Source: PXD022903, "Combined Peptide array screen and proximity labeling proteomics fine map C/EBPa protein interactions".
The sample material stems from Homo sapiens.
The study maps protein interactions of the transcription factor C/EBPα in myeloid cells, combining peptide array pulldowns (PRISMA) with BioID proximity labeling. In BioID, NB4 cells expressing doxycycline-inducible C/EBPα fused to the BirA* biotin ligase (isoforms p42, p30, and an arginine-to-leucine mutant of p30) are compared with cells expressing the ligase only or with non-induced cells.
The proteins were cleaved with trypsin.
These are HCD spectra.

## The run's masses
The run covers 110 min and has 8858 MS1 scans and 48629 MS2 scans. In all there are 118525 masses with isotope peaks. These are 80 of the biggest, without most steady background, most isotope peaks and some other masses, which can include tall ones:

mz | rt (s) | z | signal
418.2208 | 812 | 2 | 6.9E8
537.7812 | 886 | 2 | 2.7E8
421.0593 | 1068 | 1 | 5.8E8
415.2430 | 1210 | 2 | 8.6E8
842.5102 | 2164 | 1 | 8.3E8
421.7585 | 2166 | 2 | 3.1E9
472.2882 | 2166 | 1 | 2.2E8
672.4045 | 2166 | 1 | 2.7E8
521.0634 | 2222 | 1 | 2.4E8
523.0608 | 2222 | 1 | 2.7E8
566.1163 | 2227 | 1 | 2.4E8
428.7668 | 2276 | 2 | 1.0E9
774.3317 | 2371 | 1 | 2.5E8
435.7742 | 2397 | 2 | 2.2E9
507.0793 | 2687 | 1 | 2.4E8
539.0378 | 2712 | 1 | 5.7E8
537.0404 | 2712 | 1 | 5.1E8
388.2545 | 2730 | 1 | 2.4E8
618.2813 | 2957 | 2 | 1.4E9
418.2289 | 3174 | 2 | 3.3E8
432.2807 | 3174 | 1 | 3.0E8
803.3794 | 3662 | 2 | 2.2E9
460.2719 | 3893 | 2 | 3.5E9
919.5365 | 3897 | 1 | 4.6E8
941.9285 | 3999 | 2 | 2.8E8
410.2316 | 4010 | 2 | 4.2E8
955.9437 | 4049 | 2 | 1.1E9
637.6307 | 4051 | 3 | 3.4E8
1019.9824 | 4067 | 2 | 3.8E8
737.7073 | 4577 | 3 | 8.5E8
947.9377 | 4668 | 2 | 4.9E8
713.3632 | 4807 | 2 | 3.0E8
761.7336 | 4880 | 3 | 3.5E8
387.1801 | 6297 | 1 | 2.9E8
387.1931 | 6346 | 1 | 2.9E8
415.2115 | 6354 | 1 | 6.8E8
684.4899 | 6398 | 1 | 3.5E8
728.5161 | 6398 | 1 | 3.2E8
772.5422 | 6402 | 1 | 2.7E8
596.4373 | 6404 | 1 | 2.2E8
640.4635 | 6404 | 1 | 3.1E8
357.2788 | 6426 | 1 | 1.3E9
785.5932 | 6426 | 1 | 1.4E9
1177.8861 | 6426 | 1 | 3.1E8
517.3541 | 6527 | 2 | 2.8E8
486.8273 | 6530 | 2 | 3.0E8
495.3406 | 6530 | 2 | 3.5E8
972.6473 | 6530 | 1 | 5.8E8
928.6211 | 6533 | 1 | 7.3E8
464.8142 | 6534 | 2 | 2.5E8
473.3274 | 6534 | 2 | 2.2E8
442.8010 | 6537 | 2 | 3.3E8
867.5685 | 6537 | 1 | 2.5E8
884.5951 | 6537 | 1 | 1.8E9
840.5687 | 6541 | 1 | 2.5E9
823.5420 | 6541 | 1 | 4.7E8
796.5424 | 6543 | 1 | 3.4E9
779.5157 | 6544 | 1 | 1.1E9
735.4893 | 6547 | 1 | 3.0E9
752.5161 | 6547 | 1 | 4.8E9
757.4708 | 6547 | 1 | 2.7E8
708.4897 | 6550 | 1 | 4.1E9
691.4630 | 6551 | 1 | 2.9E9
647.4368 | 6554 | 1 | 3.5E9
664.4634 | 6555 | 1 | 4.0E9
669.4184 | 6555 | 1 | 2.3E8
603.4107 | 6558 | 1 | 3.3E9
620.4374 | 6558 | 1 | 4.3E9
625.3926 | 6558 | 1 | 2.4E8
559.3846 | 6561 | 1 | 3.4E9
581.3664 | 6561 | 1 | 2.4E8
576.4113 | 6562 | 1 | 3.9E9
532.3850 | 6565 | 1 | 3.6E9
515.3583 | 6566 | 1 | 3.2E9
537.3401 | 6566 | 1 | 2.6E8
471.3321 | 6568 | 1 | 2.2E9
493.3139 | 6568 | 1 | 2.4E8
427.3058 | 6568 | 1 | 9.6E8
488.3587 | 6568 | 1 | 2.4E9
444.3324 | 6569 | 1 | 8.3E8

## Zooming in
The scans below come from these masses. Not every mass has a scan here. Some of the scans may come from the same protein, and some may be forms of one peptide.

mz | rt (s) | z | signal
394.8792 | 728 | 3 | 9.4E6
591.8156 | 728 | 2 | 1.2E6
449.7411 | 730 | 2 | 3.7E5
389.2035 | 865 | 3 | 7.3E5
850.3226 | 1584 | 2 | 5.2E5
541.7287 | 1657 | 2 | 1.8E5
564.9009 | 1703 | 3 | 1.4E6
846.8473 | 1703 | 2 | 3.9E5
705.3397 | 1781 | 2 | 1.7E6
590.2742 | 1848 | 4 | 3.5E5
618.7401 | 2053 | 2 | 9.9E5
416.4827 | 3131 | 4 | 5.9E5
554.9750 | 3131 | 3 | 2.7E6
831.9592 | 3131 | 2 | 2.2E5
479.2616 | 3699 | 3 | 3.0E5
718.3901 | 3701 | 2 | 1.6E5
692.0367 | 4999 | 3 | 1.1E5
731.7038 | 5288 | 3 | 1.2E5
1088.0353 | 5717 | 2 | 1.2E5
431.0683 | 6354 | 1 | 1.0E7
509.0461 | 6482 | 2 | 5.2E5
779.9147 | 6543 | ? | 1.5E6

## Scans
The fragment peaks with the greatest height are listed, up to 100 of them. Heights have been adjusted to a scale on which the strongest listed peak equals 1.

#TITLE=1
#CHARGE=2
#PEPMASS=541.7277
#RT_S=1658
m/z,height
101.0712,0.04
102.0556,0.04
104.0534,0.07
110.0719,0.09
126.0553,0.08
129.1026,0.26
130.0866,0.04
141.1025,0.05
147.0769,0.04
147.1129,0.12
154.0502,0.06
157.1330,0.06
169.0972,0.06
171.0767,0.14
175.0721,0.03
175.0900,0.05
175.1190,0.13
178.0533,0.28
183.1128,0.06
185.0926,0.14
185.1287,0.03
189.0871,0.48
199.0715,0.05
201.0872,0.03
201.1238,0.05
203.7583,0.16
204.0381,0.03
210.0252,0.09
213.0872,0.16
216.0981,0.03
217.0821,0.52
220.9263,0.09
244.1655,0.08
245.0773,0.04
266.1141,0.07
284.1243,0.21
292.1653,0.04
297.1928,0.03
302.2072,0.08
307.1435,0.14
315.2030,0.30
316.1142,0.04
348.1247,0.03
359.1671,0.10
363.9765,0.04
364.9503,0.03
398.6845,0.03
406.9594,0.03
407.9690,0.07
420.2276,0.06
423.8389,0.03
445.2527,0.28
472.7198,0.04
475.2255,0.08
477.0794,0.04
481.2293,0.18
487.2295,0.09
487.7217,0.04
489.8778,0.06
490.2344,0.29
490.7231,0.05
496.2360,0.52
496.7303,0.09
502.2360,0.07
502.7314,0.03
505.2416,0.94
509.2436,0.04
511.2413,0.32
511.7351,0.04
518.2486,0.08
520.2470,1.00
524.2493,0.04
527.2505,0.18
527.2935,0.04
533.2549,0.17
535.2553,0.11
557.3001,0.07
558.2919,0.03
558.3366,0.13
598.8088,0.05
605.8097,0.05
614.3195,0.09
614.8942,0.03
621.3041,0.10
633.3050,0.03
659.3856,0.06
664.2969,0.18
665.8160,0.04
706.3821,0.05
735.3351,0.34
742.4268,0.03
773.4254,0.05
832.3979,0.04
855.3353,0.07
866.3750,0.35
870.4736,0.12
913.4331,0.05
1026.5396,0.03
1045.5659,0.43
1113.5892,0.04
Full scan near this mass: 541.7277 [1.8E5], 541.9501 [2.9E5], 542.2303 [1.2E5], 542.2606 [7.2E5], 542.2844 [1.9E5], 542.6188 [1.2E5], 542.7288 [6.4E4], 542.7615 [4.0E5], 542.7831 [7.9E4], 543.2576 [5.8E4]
Peptide call: SEMAEDLC(+57.02)K
Est. probability: 0.99
Source protein: DNA-binding protein Ikaros (IKZF1, Q13422)
Peak annotations: {"b2": 217.0821, "a2": 189.0871, "y7": 866.3750, "y6": 735.3351, "y1-H2O": 129.1026, "y5": 664.2969, "y2": 307.1435, "y1": 147.1129, "y4": 535.2553, "y6-H2O 2+": 359.1671, "immonium M": 104.0534, "y3": 420.2276, "b2-H2O": 199.0715, "int. AED": 316.1142, "y1-NH3": 130.0866, "immonium E": 102.0556, "b3": 348.1247}

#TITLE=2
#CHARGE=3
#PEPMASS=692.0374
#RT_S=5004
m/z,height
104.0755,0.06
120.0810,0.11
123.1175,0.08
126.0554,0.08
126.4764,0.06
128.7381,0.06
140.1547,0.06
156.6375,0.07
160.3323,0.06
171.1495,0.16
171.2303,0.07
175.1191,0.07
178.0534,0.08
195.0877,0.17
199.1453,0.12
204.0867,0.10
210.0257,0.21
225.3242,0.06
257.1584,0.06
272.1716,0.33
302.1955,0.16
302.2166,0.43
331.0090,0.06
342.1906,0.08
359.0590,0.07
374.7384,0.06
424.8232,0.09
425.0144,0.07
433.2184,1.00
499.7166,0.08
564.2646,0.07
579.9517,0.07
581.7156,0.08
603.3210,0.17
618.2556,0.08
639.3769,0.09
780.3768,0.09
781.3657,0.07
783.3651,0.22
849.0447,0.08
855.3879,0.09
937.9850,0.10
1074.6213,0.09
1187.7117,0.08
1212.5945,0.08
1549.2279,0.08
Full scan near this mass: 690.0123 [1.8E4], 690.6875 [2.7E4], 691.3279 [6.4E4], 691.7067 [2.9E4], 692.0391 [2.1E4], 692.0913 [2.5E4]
Peptide call: not identified

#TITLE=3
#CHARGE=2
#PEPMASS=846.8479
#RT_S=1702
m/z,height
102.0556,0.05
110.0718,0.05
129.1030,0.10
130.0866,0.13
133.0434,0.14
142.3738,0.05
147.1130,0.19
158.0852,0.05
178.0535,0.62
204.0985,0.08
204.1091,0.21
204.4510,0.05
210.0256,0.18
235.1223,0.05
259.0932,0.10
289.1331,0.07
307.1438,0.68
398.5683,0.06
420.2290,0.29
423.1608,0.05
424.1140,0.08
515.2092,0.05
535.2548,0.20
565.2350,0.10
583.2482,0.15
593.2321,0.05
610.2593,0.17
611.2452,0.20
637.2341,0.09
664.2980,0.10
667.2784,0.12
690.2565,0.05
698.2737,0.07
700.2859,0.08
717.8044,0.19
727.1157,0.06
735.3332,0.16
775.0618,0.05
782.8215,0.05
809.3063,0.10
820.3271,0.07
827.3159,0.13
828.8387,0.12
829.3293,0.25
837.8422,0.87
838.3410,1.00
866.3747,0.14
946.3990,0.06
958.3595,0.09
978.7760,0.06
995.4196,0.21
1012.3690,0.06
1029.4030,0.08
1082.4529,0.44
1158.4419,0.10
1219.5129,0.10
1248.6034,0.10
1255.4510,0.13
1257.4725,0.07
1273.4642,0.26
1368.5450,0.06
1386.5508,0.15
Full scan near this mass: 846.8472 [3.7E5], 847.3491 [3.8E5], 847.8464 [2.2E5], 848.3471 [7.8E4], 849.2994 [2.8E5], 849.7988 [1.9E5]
Compared with scan 1, this peptide measures about 610.24 Da heavier. Recurring here: scan 1's y1, y2, y3, y4, y5, y6 and y7. Moved by the same mass: scan 1's b2 to 827.3159 (b7 here), b3 to 958.3595 (b8 here).
Peptide call: EETNHSEMAEDLC(+57.02)K
Est. probability: 0.99
Source protein: DNA-binding protein Ikaros (IKZF1, Q13422)
Peak annotations: {"precursor-NH3 2+": 838.3410, "precursor-H2O 2+": 837.8422, "y2": 307.1438, "y9": 1082.4529, "y3": 420.2290, "b11": 1273.4642, "y8": 995.4196, "b5": 611.2452, "y4": 535.2548, "y12 2+": 717.8044, "y1": 147.1130, "y10 2+": 610.2593, "y6": 735.3332, "b12": 1386.5508, "a5": 583.2482, "immonium C(cam)": 133.0434, "y7": 866.3747, "y1-NH3": 130.0866, "b7": 827.3159, "b11-H2O": 1255.4510, "y11 2+": 667.2784, "b7-H2O": 809.3063, "b2": 259.0932, "y5": 664.2980, "y10": 1219.5129, "y1-H2O": 129.1030, "b10": 1158.4419, "b8": 958.3595, "b11 2+": 637.2341, "b9": 1029.4030, "y2-H2O": 289.1331, "b6": 698.2737, "b9-NH3": 1012.3690, "b12-H2O": 1368.5450, "immonium H": 110.0718, "b5-H2O": 593.2321, "a1": 102.0556}

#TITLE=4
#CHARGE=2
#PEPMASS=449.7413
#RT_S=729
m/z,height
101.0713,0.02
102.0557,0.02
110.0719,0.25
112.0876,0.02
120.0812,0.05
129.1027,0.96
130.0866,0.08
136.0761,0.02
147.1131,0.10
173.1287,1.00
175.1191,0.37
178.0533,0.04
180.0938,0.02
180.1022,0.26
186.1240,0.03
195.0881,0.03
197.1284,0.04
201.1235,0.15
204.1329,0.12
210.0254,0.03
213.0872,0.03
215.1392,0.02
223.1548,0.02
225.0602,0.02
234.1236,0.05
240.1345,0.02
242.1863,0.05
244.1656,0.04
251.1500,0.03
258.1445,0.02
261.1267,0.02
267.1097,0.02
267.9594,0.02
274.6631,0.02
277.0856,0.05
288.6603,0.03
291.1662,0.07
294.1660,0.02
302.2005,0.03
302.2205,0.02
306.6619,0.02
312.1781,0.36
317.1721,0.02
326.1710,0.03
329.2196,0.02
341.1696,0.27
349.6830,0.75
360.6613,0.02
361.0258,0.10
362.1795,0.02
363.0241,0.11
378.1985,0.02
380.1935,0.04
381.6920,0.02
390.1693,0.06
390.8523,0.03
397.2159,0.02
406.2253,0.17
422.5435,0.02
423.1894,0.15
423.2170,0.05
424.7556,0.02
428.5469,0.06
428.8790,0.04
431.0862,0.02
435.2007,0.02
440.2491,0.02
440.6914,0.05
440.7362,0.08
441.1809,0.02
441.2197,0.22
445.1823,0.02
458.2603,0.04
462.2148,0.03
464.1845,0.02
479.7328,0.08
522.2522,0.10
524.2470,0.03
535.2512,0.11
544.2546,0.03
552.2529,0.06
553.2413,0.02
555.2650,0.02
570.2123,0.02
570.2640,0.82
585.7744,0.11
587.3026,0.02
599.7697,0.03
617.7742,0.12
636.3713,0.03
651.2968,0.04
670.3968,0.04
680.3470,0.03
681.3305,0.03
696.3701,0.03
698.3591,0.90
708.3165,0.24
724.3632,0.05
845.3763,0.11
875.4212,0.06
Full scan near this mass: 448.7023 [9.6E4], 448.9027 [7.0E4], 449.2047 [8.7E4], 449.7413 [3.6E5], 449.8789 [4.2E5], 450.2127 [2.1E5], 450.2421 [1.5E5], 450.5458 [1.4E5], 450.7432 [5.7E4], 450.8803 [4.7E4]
Peptide call: SLKEEHR
Est. probability: 0.99
Source protein: DNA-binding protein Ikaros (IKZF1, Q13422)
Peak annotations: {"a2": 173.1287, "y5": 698.3591, "y4": 570.2640, "y5 2+": 349.6830, "y1": 175.1191, "y2": 312.1781, "y5-NH3 2+": 341.1696, "immonium H": 110.0719, "y3": 441.2197, "y6 2+": 406.2253, "b2": 201.1235, "precursor-H2O 2+": 440.7362, "y4-H2O": 552.2529, "int. LK": 242.1863, "b6": 724.3632, "b4": 458.2603, "y5-NH3": 681.3305, "int. KEEH": 524.2470, "y5-H2O": 680.3470, "a6": 696.3701, "y4-NH3": 553.2413, "int. KE-H2O": 240.1345, "int. KE": 258.1445, "immonium E": 102.0557, "b3": 329.2196, "b5": 587.3026, "b4-H2O": 440.2491, "y6-H2O 2+": 397.2159, "immonium R-NH3": 112.0876, "y2-H2O": 294.1660, "int. EH": 267.1097}

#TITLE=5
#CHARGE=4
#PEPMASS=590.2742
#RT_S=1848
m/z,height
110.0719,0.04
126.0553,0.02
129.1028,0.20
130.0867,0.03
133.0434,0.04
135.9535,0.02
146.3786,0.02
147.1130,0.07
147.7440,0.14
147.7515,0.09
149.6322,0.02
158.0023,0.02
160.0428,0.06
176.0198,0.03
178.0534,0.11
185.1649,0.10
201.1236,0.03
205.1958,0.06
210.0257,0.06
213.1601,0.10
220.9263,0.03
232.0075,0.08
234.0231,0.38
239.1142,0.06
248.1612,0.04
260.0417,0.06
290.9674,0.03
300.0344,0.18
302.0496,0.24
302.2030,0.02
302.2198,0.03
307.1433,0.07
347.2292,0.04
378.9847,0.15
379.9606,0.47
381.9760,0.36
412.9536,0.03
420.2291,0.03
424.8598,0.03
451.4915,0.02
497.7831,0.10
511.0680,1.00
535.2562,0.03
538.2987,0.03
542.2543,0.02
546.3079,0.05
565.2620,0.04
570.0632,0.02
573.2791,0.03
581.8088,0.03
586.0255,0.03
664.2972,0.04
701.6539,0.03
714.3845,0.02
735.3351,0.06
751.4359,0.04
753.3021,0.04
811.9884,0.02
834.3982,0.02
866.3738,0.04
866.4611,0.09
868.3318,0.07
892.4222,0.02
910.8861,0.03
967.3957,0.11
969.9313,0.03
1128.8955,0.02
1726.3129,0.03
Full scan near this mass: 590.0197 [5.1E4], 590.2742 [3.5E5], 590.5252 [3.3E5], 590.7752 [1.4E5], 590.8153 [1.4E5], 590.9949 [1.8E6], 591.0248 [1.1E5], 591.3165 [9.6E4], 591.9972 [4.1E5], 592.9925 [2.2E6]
Relative to scan 3, this peptide measures about 665.39 Da heavier. The peaks in common include that scan's y1, y2, y3, y4, y5, y6 and y7. Shifted by that mass, divided by the ion's charge: that scan's b11 2+ to 969.9313 (b17 2+ here).
Peptide call: THSVIKEETNHSEMAEDLC(+57.02)K
Est. probability: 0.90
Source protein: a variant or close relative of DNA-binding protein Ikaros (IKZF1, Q13422)
Peak annotations: {"y1-H2O": 129.1028, "y2": 307.1433, "y1": 147.1130, "b2": 239.1142, "y6": 735.3351, "immonium C(cam)": 133.0434, "y7": 866.3738, "immonium H": 110.0719, "y5": 664.2972, "y3": 420.2291, "y1-NH3": 130.0867, "b17 2+": 969.9313, "y15 2+": 910.8861, "b5": 538.2987, "y4": 535.2562}

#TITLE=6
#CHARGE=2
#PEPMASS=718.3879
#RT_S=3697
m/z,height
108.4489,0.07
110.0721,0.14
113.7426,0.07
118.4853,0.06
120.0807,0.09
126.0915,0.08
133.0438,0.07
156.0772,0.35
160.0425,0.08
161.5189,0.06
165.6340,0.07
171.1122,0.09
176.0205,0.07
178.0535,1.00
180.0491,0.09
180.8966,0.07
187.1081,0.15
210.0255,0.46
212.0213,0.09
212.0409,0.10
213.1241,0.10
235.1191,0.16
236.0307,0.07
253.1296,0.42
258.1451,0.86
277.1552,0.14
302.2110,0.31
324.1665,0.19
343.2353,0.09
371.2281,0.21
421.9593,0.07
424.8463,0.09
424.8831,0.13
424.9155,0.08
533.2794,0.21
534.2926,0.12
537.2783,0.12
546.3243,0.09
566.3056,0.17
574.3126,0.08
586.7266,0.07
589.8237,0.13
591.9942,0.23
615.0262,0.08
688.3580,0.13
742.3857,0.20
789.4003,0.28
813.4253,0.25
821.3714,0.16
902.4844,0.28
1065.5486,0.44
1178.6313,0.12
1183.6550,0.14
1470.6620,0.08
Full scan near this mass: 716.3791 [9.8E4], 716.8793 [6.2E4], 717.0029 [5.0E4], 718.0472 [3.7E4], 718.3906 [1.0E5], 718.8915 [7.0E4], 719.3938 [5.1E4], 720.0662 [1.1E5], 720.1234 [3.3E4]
Peptide call: SGLIYLTNHIAPH
Est. probability: 0.99
Source protein: DNA-binding protein Ikaros (IKZF1, Q13422)
Peak annotations: {"b3": 258.1451, "y9": 1065.5486, "y2": 253.1296, "y1": 156.0772, "y7": 789.4003, "y8": 902.4844, "y9 2+": 533.2794, "b4": 371.2281, "y3": 324.1665, "y2-H2O": 235.1191, "immonium H": 110.0721, "b11": 1183.6550, "int. IY": 277.1552, "y6": 688.3580, "y10 2+": 589.8237, "b5": 534.2926, "y10": 1178.6313, "a4": 343.2353, "int. GL": 171.1122, "y5": 574.3126}

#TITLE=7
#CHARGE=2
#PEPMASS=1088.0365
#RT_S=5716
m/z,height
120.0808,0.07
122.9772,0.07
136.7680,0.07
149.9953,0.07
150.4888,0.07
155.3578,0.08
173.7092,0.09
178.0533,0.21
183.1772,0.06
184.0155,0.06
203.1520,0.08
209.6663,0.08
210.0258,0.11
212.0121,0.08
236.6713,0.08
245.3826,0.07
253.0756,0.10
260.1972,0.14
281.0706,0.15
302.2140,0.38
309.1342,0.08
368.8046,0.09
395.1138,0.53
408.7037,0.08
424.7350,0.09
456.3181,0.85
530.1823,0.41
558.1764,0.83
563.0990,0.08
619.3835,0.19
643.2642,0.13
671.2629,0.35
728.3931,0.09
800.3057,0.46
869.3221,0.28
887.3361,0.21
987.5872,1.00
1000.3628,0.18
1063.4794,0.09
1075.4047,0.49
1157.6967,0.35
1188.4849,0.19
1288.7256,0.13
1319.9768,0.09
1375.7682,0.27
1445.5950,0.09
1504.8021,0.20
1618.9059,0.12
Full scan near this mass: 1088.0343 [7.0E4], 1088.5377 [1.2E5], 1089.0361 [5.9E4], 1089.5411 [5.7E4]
Peptide call: C(+39.99)HNYLESMGLPGTLYPVIK
Est. probability: 0.75
Source protein: DNA-binding protein Ikaros (IKZF1, Q13422), if the peptide is right
Peak annotations: {"y9": 987.5872, "y4": 456.3181, "b4": 558.1764, "b3": 395.1138, "b9": 1075.4047, "b6": 800.3057, "a4": 530.1823, "b5": 671.2629, "y11": 1157.6967, "b7-H2O": 869.3221, "y13": 1375.7682, "b7": 887.3361, "y14": 1504.8021, "y5": 619.3835, "b10": 1188.4849, "b8-H2O": 1000.3628, "b2": 281.0706, "y2": 260.1972, "y12": 1288.7256, "b11 2+": 643.2642, "a2": 253.0756}

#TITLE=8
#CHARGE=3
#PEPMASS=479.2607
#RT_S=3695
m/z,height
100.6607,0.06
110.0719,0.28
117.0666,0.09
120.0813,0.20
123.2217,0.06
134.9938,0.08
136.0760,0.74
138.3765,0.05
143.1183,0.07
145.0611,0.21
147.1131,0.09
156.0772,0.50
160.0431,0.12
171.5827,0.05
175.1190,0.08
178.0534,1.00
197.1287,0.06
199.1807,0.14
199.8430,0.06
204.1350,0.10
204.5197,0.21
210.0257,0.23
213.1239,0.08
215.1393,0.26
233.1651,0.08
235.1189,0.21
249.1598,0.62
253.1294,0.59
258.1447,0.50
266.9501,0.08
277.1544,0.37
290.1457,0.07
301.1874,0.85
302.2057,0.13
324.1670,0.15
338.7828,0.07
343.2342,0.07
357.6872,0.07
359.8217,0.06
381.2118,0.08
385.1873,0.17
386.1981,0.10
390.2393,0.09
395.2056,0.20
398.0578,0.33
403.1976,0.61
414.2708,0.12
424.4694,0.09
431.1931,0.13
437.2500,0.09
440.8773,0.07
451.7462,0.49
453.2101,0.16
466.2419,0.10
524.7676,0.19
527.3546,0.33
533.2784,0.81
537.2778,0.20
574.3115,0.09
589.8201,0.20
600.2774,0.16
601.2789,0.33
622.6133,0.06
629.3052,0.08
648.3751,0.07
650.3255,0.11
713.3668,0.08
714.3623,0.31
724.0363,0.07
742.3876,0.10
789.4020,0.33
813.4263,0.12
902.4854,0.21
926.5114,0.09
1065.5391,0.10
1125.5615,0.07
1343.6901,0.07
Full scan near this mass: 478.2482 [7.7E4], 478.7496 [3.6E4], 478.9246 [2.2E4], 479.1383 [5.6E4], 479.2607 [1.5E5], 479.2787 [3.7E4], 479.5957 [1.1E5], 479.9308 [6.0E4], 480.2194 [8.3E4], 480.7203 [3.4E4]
Same neutral mass as scan 6, in a different charge state and at about the same time. The peaks in common include scan 6's y2, y3, y5, y7, y8, y9, y9 2+ and y10 2+.
Peptide call: SGLIYLTNHIAPH
Est. probability: 0.99
Source protein: DNA-binding protein Ikaros (IKZF1, Q13422)
Peak annotations: {"y9 2+": 533.2784, "immonium Y": 136.0760, "y2": 253.1294, "b3": 258.1447, "y1": 156.0772, "y8 2+": 451.7462, "y7": 789.4020, "immonium H": 110.0719, "b2": 145.0611, "y8": 902.4854, "y2-H2O": 235.1189, "y10 2+": 589.8201, "y7 2+": 395.2056, "y9-NH3 2+": 524.7676, "y3": 324.1670, "int. LTNH": 466.2419, "y7-H2O 2+": 386.1981, "y9": 1065.5391, "a2": 117.0666, "y5": 574.3115, "y4": 437.2500, "int. LIY": 390.2393}

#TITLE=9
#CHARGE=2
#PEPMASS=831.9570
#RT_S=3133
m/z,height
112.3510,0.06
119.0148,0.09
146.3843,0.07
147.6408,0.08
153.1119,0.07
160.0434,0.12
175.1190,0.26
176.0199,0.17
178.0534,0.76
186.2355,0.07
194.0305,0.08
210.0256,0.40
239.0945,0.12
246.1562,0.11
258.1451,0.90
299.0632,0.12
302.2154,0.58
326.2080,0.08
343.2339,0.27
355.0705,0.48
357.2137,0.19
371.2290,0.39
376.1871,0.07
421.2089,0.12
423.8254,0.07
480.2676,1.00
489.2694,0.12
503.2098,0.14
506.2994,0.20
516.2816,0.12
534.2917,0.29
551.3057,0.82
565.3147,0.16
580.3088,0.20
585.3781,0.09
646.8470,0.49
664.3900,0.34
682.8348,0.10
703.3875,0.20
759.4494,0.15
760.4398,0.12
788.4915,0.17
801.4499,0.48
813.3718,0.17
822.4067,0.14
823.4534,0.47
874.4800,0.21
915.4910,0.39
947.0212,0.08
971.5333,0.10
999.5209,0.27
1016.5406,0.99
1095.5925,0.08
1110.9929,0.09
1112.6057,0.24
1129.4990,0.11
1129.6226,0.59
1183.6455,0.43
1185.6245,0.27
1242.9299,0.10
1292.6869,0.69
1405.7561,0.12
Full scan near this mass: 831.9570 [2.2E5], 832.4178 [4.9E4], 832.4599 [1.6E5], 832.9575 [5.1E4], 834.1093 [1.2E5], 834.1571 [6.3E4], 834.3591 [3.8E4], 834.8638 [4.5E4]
Compared with scan 6, this peptide measures about 227.14 Da heavier. The peaks in common include scan 6's b3, b4, b5 and b11. Moved by the same mass: scan 6's y2 to 480.2676 (y4 here), y3 to 551.3057 (y5 here), y5 to 801.4499 (y7 here), y6 to 915.4910 (y8 here), y7 to 1016.5406 (y9 here).
Peptide call: SGLIYLTNHIAPHAR
Est. probability: 0.99
Source protein: DNA-binding protein Ikaros (IKZF1, Q13422)
Peak annotations: {"y4": 480.2676, "y9": 1016.5406, "b3": 258.1451, "y5": 551.3057, "y11": 1292.6869, "y10": 1129.6226, "y11 2+": 646.8470, "y7": 801.4499, "b11": 1183.6455, "b4": 371.2290, "y8": 915.4910, "y6": 664.3900, "b5": 534.2917, "b9": 999.5209, "a4": 343.2339, "y1": 175.1190, "b10": 1112.6057, "y12 2+": 703.3875, "a5": 506.2994, "y10 2+": 565.3147, "b5-H2O": 516.2816, "y2": 246.1562, "a9": 971.5333, "b10-NH3": 1095.5925}

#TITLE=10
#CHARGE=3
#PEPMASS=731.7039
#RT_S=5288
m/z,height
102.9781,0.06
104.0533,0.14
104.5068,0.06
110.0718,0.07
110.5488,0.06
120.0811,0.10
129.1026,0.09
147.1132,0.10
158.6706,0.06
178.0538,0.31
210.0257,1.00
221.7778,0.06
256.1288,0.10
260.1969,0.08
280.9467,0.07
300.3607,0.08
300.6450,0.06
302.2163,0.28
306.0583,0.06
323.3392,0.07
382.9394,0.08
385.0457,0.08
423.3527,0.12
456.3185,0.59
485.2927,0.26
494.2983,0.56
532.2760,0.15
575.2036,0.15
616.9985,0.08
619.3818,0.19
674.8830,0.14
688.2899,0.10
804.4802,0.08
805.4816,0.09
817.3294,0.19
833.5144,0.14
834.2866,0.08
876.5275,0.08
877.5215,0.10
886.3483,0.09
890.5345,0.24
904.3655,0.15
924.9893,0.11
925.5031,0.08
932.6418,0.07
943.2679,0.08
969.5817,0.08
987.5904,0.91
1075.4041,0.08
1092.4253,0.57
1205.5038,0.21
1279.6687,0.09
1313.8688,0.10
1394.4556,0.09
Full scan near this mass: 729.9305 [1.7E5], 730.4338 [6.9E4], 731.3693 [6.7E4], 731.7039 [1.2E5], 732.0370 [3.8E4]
Peptide call: C(+57.02)HNYLESMGLPGTLYPVIK with an M+1 precursor
Est. probability: 0.99
Source protein: DNA-binding protein Ikaros (IKZF1, Q13422)
Peak annotations: {"y9": 987.5904, "y4": 456.3185, "b9": 1092.4253, "y9 2+": 494.2983, "y9-H2O 2+": 485.2927, "y8": 890.5345, "b10": 1205.5038, "b6": 817.3294, "y5": 619.3818, "int. PGTLY": 532.2760, "b7": 904.3655, "b4": 575.2036, "y7": 833.5144, "immonium M": 104.0533, "int. PGT": 256.1288, "b5": 688.2899, "y1": 147.1132, "b7-H2O": 886.3483, "y1-H2O": 129.1026, "b9-NH3": 1075.4041, "y9-H2O": 969.5817, "y2": 260.1969, "immonium H": 110.0718}

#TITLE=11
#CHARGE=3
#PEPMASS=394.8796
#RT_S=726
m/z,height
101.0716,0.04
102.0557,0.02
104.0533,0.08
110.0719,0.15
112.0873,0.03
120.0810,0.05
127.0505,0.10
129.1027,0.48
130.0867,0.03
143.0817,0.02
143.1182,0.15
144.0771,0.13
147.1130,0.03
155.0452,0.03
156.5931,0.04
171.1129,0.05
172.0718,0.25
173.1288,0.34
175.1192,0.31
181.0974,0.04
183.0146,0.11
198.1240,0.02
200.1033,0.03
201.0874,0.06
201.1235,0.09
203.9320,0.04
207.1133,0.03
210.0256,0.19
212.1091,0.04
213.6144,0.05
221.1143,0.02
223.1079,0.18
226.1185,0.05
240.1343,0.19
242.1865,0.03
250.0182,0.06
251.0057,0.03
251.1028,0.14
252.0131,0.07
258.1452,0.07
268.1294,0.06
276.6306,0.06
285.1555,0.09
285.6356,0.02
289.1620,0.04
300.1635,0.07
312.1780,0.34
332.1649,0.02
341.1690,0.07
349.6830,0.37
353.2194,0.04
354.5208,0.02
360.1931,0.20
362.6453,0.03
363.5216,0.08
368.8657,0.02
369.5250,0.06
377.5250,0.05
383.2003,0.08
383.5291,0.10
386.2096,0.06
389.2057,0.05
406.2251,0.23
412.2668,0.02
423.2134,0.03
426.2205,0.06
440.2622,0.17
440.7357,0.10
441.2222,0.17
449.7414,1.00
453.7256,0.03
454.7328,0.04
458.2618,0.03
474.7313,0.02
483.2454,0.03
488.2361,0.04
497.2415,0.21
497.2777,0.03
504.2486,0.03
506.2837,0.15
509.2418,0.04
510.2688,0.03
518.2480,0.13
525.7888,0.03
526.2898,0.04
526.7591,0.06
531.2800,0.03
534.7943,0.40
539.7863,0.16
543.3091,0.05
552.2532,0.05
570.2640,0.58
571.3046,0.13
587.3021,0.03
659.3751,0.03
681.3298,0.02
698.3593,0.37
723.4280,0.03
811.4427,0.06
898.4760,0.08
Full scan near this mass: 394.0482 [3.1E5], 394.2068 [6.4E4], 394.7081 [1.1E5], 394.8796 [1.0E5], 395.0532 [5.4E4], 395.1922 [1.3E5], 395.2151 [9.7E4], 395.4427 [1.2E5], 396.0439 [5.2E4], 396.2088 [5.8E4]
Compared with scan 4, this peptide measures about 284.15 Da heavier. Shared peaks include that scan's y1, y2, y3, y4, y5, y5 2+ and y6 2+.
Peptide call: NGLSLKEEHR
Est. probability: 0.99
Source protein: DNA-binding protein Ikaros (IKZF1, Q13422)
Peak annotations: {"y7 2+": 449.7414, "y4": 570.2640, "y9 2+": 534.7943, "y5": 698.3593, "y5 2+": 349.6830, "y2": 312.1780, "int. LS-CO": 173.1288, "y1": 175.1192, "b2": 172.0718, "y6 2+": 406.2251, "int. KE-H2O": 240.1343, "y3": 441.2222, "immonium H": 110.0719, "int. GL-CO": 143.1182, "y8 2+": 506.2837, "a2": 144.0771, "y7-H2O 2+": 440.7357, "int. LS": 201.1235, "b3": 285.1555, "y7": 898.4760, "int. KE": 258.1452, "y7 3+": 300.1635, "y5-NH3 2+": 341.1690, "y4-H2O 2+": 276.6306, "b3-NH3": 268.1294, "y6": 811.4427, "y4-H2O": 552.2532, "precursor-NH3 3+": 389.2057, "int. GL": 171.1129, "y3-H2O 2+": 212.1091, "y2 2+": 156.5931, "y3-H2O": 423.2134, "b2-NH3": 155.0452, "int. SLKE": 458.2618, "y9-H2O 2+": 525.7888, "int. LK": 242.1865, "immonium R-NH3": 112.0873, "y8-H2O 2+": 497.2777, "y4 2+": 285.6356, "y3 2+": 221.1143, "y5-NH3": 681.3298, "immonium E": 102.0557}

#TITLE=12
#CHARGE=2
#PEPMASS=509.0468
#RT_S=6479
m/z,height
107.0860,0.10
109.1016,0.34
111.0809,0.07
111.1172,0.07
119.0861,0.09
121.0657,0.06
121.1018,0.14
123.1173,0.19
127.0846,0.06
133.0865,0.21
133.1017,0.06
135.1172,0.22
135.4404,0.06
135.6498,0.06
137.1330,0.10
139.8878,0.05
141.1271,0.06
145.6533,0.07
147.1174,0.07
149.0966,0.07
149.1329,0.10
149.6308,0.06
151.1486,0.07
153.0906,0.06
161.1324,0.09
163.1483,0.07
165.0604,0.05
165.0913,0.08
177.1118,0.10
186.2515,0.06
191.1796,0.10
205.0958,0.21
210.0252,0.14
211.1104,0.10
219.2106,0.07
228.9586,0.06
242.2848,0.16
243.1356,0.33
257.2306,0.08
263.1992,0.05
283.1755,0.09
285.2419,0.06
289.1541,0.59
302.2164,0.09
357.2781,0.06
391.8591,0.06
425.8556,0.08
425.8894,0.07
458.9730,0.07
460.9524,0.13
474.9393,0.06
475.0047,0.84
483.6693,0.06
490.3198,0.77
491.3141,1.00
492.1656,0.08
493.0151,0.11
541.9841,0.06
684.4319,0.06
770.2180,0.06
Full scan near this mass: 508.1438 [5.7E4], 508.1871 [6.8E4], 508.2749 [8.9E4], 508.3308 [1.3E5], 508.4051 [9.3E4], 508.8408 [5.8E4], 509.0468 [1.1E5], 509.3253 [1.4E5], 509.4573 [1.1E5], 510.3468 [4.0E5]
Peptide call: unidentified

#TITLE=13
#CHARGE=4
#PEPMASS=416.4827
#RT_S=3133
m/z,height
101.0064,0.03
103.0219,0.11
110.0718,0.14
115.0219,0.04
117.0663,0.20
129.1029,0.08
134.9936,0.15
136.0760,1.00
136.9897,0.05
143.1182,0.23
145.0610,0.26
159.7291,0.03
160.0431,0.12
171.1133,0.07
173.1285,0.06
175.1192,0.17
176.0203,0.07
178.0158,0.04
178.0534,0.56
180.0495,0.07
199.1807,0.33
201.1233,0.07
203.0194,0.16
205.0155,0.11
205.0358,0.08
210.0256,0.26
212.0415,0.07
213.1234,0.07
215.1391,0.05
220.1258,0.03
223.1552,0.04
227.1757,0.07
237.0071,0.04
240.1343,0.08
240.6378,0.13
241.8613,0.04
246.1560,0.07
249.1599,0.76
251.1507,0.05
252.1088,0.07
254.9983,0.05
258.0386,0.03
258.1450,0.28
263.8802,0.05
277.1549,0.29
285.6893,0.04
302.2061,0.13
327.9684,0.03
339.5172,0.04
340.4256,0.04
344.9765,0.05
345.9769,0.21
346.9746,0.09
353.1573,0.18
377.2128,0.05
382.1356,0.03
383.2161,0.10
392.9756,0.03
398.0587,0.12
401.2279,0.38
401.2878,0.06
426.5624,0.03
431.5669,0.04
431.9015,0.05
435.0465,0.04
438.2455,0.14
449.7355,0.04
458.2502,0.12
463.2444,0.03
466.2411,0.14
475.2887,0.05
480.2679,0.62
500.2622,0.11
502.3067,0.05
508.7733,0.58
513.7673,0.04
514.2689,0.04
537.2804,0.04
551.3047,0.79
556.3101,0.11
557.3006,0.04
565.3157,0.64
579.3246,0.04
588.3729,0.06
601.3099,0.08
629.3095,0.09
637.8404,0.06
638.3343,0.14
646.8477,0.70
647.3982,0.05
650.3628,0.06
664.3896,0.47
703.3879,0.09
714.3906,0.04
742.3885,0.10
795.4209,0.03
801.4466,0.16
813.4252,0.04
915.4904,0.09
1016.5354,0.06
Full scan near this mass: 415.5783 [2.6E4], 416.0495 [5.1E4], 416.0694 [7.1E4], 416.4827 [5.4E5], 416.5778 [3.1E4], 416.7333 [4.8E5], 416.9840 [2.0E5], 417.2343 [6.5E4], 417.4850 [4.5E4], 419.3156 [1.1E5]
The same neutral mass as scan 9, at another charge and at about the same time. Recurring here: that scan's y5, y6, y7, y8, y9, y10 2+, y11 2+ and y12 2+.
Peptide call: SGLIYLTNHIAPHAR
Est. probability: 0.99
Source protein: DNA-binding protein Ikaros (IKZF1, Q13422)
Peak annotations: {"immonium Y": 136.0760, "y5": 551.3047, "int. IY-CO": 249.1599, "y11 2+": 646.8477, "y10 2+": 565.3157, "y4": 480.2679, "y9 2+": 508.7733, "y6": 664.3896, "y7 2+": 401.2279, "int. LI-CO": 199.1807, "int. IY": 277.1549, "b3": 258.1450, "b2": 145.0610, "int. GL-CO": 143.1182, "a2": 117.0663, "int. TNH": 353.1573, "y1": 175.1192, "y7": 801.4466, "int. LTNH": 466.2411, "immonium H": 110.0718, "y11-NH3 2+": 638.3343, "y4 2+": 240.6378, "y8 2+": 458.2502, "b9 2+": 500.2622, "y10-H2O 2+": 556.3101, "y3": 383.2161, "y8": 915.4904, "y12 2+": 703.3879, "b3-H2O": 240.1343, "int. LI": 227.1757, "y2": 246.1560, "int. NH": 252.1088, "int. GL": 171.1133, "y11-H2O 2+": 637.8404, "y9": 1016.5354, "y11 3+ isotope": 431.9015, "int. HI": 251.1507, "y10 3+": 377.2128, "int. LT": 215.1391, "y11 3+": 431.5669, "int. HI-CO": 223.1552, "y9 3+": 339.5172, "y8-NH3 2+": 449.7355, "y4-NH3": 463.2444}

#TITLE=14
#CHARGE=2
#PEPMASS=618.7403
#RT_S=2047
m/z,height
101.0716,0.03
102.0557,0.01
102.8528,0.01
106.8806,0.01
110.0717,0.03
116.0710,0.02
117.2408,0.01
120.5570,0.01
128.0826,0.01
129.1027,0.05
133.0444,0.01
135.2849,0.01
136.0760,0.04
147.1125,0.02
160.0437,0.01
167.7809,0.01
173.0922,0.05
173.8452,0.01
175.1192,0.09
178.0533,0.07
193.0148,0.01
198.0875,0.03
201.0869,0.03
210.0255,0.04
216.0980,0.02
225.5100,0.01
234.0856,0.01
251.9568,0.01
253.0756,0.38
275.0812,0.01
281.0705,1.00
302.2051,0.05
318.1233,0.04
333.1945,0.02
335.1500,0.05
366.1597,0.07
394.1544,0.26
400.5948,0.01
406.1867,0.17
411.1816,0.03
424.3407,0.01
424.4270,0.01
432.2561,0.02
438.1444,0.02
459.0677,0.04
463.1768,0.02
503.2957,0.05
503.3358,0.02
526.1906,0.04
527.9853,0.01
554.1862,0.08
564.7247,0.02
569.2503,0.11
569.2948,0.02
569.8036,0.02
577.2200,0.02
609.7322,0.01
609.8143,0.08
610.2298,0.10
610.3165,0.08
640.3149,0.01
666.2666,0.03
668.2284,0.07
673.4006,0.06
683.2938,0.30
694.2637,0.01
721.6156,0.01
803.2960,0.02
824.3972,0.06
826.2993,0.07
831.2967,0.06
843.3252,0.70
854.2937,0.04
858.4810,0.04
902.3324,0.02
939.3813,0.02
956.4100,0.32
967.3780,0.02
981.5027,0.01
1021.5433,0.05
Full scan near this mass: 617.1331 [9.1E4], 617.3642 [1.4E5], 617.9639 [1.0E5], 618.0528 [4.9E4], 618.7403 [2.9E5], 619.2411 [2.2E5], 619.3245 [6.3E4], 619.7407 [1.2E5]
Peptide call: C(+39.99)HLC(+57.02)NYAC(+57.02)R
Est. probability: 0.75
Source protein: DNA-binding protein Ikaros (IKZF1, Q13422), if the peptide is right
Peak annotations: {"b2": 281.0705, "y6": 843.3252, "a2": 253.0756, "y7": 956.4100, "y5": 683.2938, "b3": 394.1544, "y3": 406.1867, "y4": 569.2503, "precursor-NH3 2+": 610.2298, "y1": 175.1192, "b4": 554.1862, "y6-NH3": 826.2993, "a3": 366.1597, "b5": 668.2284, "b6": 831.2967, "y2": 335.1500, "immonium Y": 136.0760, "a4": 526.1906, "y2-NH3": 318.1233, "immonium H": 110.0717, "int. HLC(+57.02)": 411.1816, "y5-NH3": 666.2666, "b7": 902.3324, "y7-NH3": 939.3813, "int. C(+57.02)NY": 438.1444, "a6": 803.2960, "immonium C(cam)": 133.0444, "precursor-H2O 2+": 609.7322, "int. C(+57.02)N": 275.0812}

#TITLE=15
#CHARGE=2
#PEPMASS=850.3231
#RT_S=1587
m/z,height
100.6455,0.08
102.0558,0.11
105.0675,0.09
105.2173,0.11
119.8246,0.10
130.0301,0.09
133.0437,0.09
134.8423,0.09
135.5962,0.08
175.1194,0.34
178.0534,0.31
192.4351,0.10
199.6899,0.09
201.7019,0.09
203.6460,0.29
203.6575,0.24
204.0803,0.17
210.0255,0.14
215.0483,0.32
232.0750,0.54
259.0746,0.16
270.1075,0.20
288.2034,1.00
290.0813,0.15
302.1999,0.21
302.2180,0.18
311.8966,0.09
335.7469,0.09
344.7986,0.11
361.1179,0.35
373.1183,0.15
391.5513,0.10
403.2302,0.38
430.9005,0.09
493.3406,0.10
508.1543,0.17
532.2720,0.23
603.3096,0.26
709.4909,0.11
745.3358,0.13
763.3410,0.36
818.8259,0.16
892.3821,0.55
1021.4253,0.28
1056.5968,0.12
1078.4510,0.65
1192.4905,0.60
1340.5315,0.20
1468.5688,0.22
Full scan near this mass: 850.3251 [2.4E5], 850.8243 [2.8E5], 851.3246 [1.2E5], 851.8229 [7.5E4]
Peptide call: AC(+57.02)EM(+15.99)NGEEC(+57.02)AEDLR
Est. probability: 0.99
Source protein: DNA-binding protein Ikaros (IKZF1, Q13422)
Peak annotations: {"y2": 288.2034, "y9": 1078.4510, "y10": 1192.4905, "y7": 892.3821, "b2": 232.0750, "y3": 403.2302, "y6": 763.3410, "b3": 361.1179, "y1": 175.1194, "y8": 1021.4253, "y5": 603.3096, "y4": 532.2720, "y12": 1468.5688, "b4": 508.1543, "a2": 204.0803, "int. C(+57.02)E": 290.0813, "y6-H2O": 745.3358, "immonium E": 102.0558, "immonium C(cam)": 133.0437}

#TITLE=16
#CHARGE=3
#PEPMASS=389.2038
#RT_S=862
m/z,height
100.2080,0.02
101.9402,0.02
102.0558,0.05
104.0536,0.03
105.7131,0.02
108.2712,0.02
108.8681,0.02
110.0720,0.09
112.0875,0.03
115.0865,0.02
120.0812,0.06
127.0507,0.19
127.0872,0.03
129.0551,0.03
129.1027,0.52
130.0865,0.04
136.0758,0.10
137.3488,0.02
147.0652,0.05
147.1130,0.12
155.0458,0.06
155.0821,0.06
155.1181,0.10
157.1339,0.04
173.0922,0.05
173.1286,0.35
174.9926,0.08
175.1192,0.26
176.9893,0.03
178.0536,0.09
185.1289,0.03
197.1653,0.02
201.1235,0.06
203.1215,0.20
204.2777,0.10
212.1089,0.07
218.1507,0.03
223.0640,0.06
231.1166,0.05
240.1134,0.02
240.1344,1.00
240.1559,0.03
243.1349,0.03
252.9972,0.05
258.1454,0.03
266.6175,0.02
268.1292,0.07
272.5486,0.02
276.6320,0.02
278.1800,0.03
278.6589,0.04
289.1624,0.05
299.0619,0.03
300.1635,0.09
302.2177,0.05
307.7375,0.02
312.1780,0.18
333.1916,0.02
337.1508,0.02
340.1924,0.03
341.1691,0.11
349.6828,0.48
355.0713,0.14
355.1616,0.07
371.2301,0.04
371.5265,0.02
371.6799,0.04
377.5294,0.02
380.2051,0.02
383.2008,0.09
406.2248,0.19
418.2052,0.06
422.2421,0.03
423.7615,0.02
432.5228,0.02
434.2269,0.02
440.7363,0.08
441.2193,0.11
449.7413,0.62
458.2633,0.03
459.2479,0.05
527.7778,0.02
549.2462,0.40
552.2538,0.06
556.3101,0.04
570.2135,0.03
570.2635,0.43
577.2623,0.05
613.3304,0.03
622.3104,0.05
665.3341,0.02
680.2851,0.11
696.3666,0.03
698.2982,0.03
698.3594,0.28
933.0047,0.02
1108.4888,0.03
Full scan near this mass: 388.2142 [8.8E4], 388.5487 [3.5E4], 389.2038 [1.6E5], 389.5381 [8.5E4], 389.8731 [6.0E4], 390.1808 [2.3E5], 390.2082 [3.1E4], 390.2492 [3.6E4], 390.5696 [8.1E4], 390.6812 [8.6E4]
Against scan 11, the neutral mass is about 17.03 Da lighter. Shared peaks include scan 11's y2, y3, y4, y5, y5 2+, y6 2+, y7 2+ and y7 3+. Moved by the same mass: that scan's b2 to 155.0458, b3 to 268.1292.
Peptide call: N(-17.03)GLSLKEEHR
Est. probability: 0.75
Source protein: DNA-binding protein Ikaros (IKZF1, Q13422), if the peptide is right
Peak annotations: {"a3": 240.1344, "y7 2+": 449.7413, "y5 2+": 349.6828, "y4": 570.2635, "int. LS-CO": 173.1286, "y5": 698.3594, "y1": 175.1192, "a2": 127.0507, "y6 2+": 406.2248, "y2": 312.1780, "y3": 441.2193, "y5-NH3 2+": 341.1691, "y7 3+": 300.1635, "immonium H": 110.0720, "precursor-H2O 3+": 383.2008, "y7-H2O 2+": 440.7363, "y3-H2O 2+": 212.1089, "b3": 268.1292, "b4": 355.1616, "b2": 155.0458, "y4-H2O": 552.2538, "int. LS": 201.1235, "immonium E": 102.0558, "int. LKE": 371.2301, "int. SLKE": 458.2633, "immonium R-NH3": 112.0875, "int. KE": 258.1454, "b4-H2O": 337.1508, "y4-H2O 2+": 276.6320}

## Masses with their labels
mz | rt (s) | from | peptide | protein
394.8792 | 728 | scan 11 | NGLSLKEEHR | IKZF1
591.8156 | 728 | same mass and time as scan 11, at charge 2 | NGLSLKEEHR | IKZF1
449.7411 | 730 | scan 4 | SLKEEHR | IKZF1
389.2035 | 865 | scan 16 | N(-17.03)GLSLKEEHR (uncertain) | IKZF1, if the peptide is right
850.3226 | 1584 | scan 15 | AC(+57.02)EM(+15.99)NGEEC(+57.02)AEDLR | IKZF1
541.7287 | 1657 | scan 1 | SEMAEDLC(+57.02)K | IKZF1
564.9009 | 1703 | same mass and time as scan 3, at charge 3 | EETNHSEMAEDLC(+57.02)K | IKZF1
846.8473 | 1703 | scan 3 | EETNHSEMAEDLC(+57.02)K | IKZF1
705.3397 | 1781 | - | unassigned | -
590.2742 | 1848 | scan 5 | THSVIKEETNHSEMAEDLC(+57.02)K | a variant or close relative of IKZF1
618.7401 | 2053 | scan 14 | C(+39.99)HLC(+57.02)NYAC(+57.02)R (uncertain) | IKZF1, if the peptide is right
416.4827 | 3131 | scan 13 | SGLIYLTNHIAPHAR | IKZF1
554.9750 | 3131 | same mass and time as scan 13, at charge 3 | SGLIYLTNHIAPHAR | IKZF1
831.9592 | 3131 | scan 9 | SGLIYLTNHIAPHAR | IKZF1
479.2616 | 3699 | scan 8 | SGLIYLTNHIAPH | IKZF1
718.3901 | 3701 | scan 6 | SGLIYLTNHIAPH | IKZF1
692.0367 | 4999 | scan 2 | unassigned | -
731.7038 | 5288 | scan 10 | C(+57.02)HNYLESMGLPGTLYPVIK with an M+1 precursor | IKZF1
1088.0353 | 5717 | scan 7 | C(+39.99)HNYLESMGLPGTLYPVIK (uncertain) | IKZF1, if the peptide is right
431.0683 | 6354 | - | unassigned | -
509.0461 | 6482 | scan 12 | unassigned | -
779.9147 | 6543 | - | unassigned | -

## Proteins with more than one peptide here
- Scans 1, 3, 4, 5, 6, 8, 9, 10, 11, 13 and 15: 9 peptides of DNA-binding protein Ikaros (IKZF1, Q13422) or of its close relatives. Scans 7, 14 and 16 may belong here too.